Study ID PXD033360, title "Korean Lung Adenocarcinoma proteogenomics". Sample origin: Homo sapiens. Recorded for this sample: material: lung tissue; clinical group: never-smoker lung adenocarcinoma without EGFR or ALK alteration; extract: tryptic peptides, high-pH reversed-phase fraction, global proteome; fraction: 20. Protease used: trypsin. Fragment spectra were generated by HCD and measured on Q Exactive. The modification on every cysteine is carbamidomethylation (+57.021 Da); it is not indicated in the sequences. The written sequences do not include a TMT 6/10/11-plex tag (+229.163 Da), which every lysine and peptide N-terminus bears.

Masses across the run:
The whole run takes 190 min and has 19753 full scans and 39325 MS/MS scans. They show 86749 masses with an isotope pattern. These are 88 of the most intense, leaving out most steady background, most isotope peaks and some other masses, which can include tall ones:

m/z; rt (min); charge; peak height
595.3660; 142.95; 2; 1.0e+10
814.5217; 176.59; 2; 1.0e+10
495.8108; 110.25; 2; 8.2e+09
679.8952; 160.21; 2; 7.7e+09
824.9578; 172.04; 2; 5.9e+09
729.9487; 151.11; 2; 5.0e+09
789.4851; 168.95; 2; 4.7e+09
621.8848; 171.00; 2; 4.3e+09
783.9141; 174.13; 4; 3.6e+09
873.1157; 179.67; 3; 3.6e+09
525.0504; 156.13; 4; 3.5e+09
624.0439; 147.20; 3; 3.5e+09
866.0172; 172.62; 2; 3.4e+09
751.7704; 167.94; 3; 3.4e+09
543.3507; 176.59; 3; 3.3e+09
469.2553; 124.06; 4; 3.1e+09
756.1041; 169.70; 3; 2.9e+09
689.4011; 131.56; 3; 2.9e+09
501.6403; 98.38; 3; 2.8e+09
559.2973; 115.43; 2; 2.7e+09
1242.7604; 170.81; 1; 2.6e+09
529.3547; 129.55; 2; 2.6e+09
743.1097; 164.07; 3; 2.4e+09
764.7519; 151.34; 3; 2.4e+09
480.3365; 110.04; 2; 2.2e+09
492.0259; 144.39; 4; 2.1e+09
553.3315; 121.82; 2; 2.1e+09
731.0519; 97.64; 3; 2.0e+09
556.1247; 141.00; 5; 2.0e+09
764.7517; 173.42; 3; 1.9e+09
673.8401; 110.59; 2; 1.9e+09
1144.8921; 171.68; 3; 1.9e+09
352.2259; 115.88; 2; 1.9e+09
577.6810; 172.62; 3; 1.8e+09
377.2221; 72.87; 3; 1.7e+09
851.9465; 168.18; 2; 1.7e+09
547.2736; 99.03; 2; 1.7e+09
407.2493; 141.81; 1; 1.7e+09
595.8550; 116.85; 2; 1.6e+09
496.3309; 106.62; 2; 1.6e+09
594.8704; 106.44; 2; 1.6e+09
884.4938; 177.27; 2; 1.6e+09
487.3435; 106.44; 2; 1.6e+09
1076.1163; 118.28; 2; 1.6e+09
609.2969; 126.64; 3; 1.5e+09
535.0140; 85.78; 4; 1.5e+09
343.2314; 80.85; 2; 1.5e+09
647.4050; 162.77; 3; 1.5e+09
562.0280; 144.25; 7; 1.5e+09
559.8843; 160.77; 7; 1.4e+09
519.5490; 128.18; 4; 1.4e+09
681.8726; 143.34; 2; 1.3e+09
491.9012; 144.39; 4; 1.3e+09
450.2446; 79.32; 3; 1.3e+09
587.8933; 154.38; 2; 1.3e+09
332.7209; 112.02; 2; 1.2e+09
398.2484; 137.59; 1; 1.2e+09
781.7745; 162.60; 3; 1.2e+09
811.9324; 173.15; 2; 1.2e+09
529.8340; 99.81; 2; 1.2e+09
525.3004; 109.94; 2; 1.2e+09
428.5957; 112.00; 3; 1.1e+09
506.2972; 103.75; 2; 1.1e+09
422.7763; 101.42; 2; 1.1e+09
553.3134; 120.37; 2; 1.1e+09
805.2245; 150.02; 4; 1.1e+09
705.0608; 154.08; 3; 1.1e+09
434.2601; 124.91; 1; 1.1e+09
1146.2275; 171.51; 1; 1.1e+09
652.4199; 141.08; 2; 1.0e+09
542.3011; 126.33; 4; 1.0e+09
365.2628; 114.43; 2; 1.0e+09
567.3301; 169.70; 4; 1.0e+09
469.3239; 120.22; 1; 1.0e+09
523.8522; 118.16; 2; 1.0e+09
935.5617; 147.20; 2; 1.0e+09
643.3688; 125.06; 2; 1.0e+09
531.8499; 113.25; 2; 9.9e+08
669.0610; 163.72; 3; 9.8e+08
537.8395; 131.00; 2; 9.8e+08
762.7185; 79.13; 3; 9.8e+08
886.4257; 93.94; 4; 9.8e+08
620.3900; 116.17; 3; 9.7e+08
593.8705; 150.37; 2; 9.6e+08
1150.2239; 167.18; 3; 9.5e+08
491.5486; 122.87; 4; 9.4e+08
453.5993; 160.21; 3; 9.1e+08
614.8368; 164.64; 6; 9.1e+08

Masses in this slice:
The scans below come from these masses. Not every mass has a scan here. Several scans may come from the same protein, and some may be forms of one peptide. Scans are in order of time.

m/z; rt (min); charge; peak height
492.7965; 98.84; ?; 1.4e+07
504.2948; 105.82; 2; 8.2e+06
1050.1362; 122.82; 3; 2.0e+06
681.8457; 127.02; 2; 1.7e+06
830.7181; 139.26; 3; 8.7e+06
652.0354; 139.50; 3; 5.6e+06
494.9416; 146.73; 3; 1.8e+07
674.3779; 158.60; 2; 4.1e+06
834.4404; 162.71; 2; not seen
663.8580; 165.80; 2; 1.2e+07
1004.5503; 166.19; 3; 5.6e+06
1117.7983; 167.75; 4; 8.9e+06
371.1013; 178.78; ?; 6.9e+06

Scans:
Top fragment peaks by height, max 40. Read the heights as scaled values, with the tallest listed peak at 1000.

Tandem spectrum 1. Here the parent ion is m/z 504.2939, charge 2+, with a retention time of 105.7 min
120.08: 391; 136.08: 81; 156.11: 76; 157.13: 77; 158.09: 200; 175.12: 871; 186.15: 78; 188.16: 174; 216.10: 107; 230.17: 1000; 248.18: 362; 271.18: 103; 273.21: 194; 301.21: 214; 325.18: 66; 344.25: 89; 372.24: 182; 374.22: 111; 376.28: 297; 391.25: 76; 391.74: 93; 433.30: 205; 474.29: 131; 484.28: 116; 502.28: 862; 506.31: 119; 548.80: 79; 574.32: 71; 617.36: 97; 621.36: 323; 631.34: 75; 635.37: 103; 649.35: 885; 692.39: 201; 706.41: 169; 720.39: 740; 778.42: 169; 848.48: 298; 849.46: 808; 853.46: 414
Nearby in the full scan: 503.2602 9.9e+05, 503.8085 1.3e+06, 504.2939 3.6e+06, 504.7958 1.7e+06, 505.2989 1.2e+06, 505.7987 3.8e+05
Top candidate: GSQFAIR
Confidence in the match: 0.99
Alternatives: none in contention
Peaks accounted for: 175.12 y1 | 506.31 y4 | 374.22 b2 | 502.28 b3 | 649.35 b4 | 720.39 b5 | 158.09 y1-NH3 | 271.18 y2-NH3 | 484.28 b3-H2O | 631.34 b4-H2O | 474.29 a3 | 621.36 a4 | 692.39 a5 | 216.10 int SQ | 120.08 F immonium | 230.17 cleaved tag

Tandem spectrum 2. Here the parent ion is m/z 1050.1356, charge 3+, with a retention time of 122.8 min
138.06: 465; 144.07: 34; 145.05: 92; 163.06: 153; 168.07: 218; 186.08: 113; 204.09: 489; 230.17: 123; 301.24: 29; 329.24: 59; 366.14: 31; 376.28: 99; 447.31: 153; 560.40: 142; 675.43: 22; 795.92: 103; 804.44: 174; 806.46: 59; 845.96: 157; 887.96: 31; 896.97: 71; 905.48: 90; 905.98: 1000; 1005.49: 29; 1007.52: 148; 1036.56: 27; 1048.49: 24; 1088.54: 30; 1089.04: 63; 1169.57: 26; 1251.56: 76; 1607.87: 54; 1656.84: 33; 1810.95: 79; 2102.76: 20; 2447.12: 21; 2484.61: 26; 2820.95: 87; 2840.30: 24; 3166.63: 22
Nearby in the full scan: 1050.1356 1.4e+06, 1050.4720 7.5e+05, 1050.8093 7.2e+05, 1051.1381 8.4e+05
Top candidate: VN[Glycan:HexNAc2Hex7]ETEMDIAK
Confidence in the match: 0.90
Alternatives: none in contention
Peaks accounted for: 376.28 y1 | 447.31 y2 | 560.40 y3 | 675.43 y4 | 806.46 y5 | 1036.56 y7 | 329.24 b1 | 1048.49 b7 | 301.24 a1 | 138.06 HexNAc fragment | 144.07 HexNAc fragment | 168.07 HexNAc-2H2O | 186.08 HexNAc-H2O | 204.09 HexNAc | 366.14 HexHexNAc | 804.44 Y0^2+ | 905.98 Y1^2+ | 1007.52 Y2^2+ | 1088.54 Y3^2+ | 1169.57 Y4^2+ | 1607.87 Y0 | 1810.95 Y1 | 230.17 cleaved tag | 1089.04 Y3^2+ M+1

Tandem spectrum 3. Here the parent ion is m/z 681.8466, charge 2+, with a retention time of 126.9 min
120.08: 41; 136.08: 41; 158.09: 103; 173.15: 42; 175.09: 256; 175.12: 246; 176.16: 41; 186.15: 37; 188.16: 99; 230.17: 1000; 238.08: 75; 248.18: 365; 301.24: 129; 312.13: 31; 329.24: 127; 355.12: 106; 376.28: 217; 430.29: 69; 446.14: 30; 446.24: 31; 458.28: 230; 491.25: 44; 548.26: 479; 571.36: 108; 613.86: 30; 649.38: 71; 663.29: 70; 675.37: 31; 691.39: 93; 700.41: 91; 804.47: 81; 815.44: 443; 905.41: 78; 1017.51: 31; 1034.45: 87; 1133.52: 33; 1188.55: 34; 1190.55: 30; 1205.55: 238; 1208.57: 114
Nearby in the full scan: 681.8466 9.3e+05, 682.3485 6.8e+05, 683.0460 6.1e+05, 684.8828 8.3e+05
Top candidate: VELEDW[Oxidation]NGR
Confidence in the match: 0.90
Alternatives: none in contention
Peaks accounted for: 175.12 y1 | 548.26 y4 | 663.29 y5 | 905.41 y7 | 1034.45 y8 | 329.24 b1 | 458.28 b2 | 571.36 b3 | 700.41 b4 | 815.44 b5 | 1017.51 b6 | 158.09 y1-NH3 | 301.24 a1 | 430.29 a2 | 230.17 cleaved tag

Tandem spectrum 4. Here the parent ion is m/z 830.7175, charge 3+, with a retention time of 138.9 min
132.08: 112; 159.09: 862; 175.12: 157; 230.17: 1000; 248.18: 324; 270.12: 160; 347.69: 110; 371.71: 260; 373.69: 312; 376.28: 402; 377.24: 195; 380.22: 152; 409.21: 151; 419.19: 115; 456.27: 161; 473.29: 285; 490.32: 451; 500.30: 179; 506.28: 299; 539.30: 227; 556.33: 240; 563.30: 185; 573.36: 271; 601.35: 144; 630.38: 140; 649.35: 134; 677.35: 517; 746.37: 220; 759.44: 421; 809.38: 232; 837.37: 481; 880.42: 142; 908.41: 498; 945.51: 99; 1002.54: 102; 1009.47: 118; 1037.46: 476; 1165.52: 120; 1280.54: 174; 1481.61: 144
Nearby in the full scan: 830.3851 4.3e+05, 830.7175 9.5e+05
Top candidate: FEGNCAEQDGSGWWM[Oxidation]NK
Confidence in the match: 0.90
Alternatives: none in contention
Peaks accounted for: 376.28 y1 | 490.32 y2 | 377.24 b1 | 506.28 b2 | 563.30 b3 | 677.35 b4 | 837.37 b5 | 908.41 b6 | 1037.46 b7 | 1165.52 b8 | 1280.54 b9 | 1481.61 b12 | 473.29 y2-NH3 | 573.36 y3-CH4SO | 759.44 y4-CH4SO | 945.51 y5-CH4SO | 1002.54 y6-CH4SO | 649.35 a4 | 809.38 a5 | 880.42 a6 | 159.09 W immonium | 230.17 cleaved tag

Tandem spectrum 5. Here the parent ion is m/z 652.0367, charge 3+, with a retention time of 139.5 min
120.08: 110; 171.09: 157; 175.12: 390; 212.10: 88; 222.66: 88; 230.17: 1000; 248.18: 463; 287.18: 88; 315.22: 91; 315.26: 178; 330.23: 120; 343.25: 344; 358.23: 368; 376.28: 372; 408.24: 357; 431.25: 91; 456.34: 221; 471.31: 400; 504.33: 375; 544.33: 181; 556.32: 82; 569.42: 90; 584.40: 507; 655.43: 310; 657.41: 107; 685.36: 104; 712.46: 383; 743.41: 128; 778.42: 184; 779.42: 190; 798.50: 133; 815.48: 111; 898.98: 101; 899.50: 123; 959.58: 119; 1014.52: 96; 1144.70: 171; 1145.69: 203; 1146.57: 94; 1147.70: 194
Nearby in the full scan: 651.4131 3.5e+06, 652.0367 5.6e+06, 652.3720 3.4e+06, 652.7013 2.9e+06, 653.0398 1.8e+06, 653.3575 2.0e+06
Top candidate: QLLAGPNTDLEELRR
Confidence in the match: 0.99
Alternatives: none in contention
Peaks accounted for: 175.12 y1 | 222.66 y3^2+ | 287.18 y4^2+ | 815.48 y6 | 408.24 y6^2+ | 358.23 b1 | 471.31 b2 | 584.40 b3 | 655.43 b4 | 712.46 b5 | 556.32 y4-NH3 | 685.36 y5-NH3 | 1014.52 y8-NH3 | 330.23 a1 | 230.17 cleaved tag

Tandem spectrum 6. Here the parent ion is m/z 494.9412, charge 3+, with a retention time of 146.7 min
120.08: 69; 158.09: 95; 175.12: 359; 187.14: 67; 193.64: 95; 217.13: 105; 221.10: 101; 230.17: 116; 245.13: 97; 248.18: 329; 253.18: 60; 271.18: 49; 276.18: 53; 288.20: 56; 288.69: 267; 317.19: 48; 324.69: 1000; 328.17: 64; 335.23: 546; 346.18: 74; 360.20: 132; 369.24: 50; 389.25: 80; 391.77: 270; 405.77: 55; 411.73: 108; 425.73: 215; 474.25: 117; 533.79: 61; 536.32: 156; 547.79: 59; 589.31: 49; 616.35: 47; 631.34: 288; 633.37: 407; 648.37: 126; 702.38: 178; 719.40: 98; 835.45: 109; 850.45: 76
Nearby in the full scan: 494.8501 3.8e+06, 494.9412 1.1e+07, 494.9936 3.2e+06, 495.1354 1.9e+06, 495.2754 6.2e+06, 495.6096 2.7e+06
Top candidate: RFDAMPFTLR
Confidence in the match: 0.99
Alternatives: none in contention
Peaks accounted for: 175.12 y1 | 288.20 y2 | 389.25 y3 | 536.32 y4 | 633.37 y5 | 317.19 y5^2+ | 835.45 y7 | 193.64 b1^2+ | 648.37 b3 | 324.69 b3^2+ | 719.40 b4 | 360.20 b4^2+ | 850.45 b5 | 425.73 b5^2+ | 474.25 b6^2+ | 547.79 b7^2+ | 158.09 y1-NH3 | 271.18 y2-NH3 | 616.35 y5-NH3 | 631.34 b3-NH3 | 702.38 b4-NH3 | 589.31 b8-H2O^2+ | 217.13 int PF-CO | 245.13 int PF | 328.17 int PFT-H2O | 346.18 int PFT | 120.08 F immonium | 230.17 cleaved tag

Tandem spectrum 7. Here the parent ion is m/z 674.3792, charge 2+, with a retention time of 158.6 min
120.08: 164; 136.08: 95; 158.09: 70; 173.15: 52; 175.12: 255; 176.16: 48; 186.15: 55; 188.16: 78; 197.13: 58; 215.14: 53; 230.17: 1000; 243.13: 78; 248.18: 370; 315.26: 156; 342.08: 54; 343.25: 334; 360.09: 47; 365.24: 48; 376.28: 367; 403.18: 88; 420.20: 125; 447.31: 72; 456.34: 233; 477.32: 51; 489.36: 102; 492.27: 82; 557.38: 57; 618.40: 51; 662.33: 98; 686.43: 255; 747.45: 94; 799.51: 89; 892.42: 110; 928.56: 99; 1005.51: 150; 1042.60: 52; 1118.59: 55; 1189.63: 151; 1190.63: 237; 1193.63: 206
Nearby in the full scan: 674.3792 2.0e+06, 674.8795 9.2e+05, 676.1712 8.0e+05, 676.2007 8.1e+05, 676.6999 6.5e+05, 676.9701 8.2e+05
Top candidate: LITEIENMR
Confidence in the match: 0.99
Alternatives: none in contention
Peaks accounted for: 175.12 y1 | 420.20 y3 | 662.33 y5 | 892.42 y7 | 1005.51 y8 | 343.25 b1 | 456.34 b2 | 557.38 b3 | 686.43 b4 | 799.51 b5 | 928.56 b6 | 1042.60 b7 | 158.09 y1-NH3 | 403.18 y3-NH3 | 315.26 a1 | 230.17 cleaved tag

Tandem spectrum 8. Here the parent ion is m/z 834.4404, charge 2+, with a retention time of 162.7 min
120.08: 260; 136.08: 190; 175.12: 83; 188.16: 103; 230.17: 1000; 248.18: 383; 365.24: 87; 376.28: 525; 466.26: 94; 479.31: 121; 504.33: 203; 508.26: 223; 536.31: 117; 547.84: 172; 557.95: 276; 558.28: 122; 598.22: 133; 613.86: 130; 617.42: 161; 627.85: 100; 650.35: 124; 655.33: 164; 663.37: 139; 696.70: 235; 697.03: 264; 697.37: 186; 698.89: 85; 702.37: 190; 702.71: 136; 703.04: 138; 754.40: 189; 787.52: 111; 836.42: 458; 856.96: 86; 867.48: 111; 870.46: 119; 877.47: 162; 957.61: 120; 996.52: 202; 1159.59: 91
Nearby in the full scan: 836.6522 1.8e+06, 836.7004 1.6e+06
Top candidate: unknown

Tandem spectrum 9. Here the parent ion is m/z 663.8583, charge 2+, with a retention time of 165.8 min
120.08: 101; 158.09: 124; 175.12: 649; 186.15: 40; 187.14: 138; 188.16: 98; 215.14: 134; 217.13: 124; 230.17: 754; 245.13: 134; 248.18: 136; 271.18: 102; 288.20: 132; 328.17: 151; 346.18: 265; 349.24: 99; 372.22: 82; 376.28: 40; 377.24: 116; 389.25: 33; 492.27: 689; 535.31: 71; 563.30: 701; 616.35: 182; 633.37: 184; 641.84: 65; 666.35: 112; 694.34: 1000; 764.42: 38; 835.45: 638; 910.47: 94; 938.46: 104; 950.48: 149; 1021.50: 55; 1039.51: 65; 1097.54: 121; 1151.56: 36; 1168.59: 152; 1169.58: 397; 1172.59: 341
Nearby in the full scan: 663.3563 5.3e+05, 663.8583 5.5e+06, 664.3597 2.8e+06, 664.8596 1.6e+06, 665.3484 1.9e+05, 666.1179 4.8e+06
Relative to scan 6, this peptide measures about 156.10 Da lighter. Shared peaks include that scan's y1, y2, y3, y5 and y7. Moved by the same mass: scan 6's b3 to 492.27 (b2 here), b4 to 563.30 (b3 here), b5 to 694.34 (b4 here).
Top candidate: FDAMPFTLR
Confidence in the match: 0.99
Alternatives: none in contention
Peaks accounted for: 175.12 y1 | 288.20 y2 | 389.25 y3 | 633.37 y5 | 764.42 y6 | 835.45 y7 | 950.48 y8 | 377.24 b1 | 492.27 b2 | 563.30 b3 | 694.34 b4 | 938.46 b6 | 1039.51 b7 | 158.09 y1-NH3 | 271.18 y2-NH3 | 372.22 y3-NH3 | 616.35 y5-NH3 | 1021.50 b7-H2O | 349.24 a1 | 535.31 a3 | 666.35 a4 | 910.47 a6 | 187.14 int TL-CO | 215.14 int TL | 217.13 int PF-CO | 245.13 int PF | 328.17 int PFT-H2O | 346.18 int PFT | 120.08 F immonium | 230.17 cleaved tag

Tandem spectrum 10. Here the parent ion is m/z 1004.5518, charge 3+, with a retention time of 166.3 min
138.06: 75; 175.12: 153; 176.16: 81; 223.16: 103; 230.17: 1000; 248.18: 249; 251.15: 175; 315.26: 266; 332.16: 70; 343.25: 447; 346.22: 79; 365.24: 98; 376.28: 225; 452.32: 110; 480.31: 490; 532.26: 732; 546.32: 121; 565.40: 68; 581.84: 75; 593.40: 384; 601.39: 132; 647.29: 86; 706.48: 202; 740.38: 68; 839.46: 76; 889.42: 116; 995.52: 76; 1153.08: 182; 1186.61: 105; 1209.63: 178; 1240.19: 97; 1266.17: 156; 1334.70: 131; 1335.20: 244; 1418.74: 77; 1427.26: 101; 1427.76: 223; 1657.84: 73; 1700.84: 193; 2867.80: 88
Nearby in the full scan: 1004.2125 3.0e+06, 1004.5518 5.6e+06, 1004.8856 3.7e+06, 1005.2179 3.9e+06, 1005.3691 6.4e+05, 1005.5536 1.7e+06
Top candidate: IHLISTQSAIPYALRVELEDWNGR selected as M+1
Confidence in the match: 0.90
Alternatives: none in contention
Peaks accounted for: 175.12 y1 | 532.26 y4 | 647.29 y5 | 889.42 y7 | 1153.08 y20^2+ | 1209.63 y21^2+ | 1266.17 y22^2+ | 1334.70 y23^2+ | 343.25 b1 | 480.31 b2 | 593.40 b3 | 706.48 b4 | 1240.19 b20^2+ | 1700.84 y14-NH3 | 546.32 b8-H2O^2+ | 581.84 b9-H2O^2+ | 315.26 a1 | 452.32 a2 | 565.40 a3 | 223.16 int HL-CO | 251.15 int HL | 332.16 int PYA | 230.17 cleaved tag | 1335.20 y23^2+ M+1

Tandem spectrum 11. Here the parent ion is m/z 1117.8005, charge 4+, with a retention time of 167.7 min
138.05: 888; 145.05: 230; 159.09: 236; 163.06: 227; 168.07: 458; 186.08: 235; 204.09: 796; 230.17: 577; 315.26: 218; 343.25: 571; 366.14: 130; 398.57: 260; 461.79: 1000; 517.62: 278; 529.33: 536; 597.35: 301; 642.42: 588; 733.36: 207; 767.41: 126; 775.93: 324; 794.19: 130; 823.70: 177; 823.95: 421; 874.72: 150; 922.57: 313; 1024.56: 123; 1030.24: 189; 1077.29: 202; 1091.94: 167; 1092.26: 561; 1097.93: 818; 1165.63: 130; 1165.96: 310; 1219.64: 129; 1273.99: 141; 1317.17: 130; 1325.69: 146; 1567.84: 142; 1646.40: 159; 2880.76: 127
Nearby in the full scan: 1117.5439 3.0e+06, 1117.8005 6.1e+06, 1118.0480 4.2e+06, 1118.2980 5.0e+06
Top candidate: LWLPVN[Glycan:HexNAc2Hex6]LTWADLEDRDGRVYAK selected as M+1
Confidence in the match: 0.90
Alternatives: none in contention
Peaks accounted for: 922.57 y6 | 461.79 y6^2+ | 597.35 y8^2+ | 398.57 y8^3+ | 775.93 y11^2+ | 517.62 y11^3+ | 343.25 b1 | 529.33 b2 | 642.42 b3 | 767.41 y11-NH3^2+ | 315.26 a1 | 138.05 HexNAc fragment | 168.07 HexNAc-2H2O | 186.08 HexNAc-H2O | 204.09 HexNAc | 366.14 HexHexNAc | 823.70 Y1^4+ | 1030.24 Y0^3+ | 1097.93 Y1^3+ | 1165.63 Y2^3+ | 1219.64 Y3^3+ | 1646.40 Y1^2+ | 159.09 W immonium | 230.17 cleaved tag | 823.95 Y1^4+ M+1 | 1165.96 Y2^3+ M+1

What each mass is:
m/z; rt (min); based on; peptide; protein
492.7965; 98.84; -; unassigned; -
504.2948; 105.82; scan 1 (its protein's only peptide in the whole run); GSQFAIR; TOMM7 (rests on one peptide)
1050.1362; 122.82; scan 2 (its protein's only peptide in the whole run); VN[Glycan:HexNAc2Hex7]ETEMDIAK; CREG1 (rests on one peptide)
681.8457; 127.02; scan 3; VELEDW[Oxidation]NGR; FGG
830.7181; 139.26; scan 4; FEGNCAEQDGSGWWM[Oxidation]NK; FGG
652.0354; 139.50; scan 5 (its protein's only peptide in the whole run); QLLAGPNTDLEELRR; TBC1D22A (rests on one peptide)
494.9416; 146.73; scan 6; RFDAMPFTLR; PA2G4
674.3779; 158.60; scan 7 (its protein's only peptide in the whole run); LITEIENMR; PRPF39 (rests on one peptide)
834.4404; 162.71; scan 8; unassigned; -
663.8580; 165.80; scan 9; FDAMPFTLR; PA2G4
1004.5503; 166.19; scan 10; IHLISTQSAIPYALRVELEDWNGR selected as M+1; FGG
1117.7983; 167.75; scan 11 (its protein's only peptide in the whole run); LWLPVN[Glycan:HexNAc2Hex6]LTWADLEDRDGRVYAK selected as M+1; CERS2 (rests on one peptide)
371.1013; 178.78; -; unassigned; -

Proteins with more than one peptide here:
- Scans 3, 4 and 10: 3 peptides of Fibrinogen gamma chain (FGG, P02679). These scans cover residues 259-282 and 348-364 of its 453 residues.
- Scans 6 and 9: 2 peptides of Proliferation-associated protein 2G4 (PA2G4, Q9UQ80). These scans cover residues 272-281 of its 394 residues.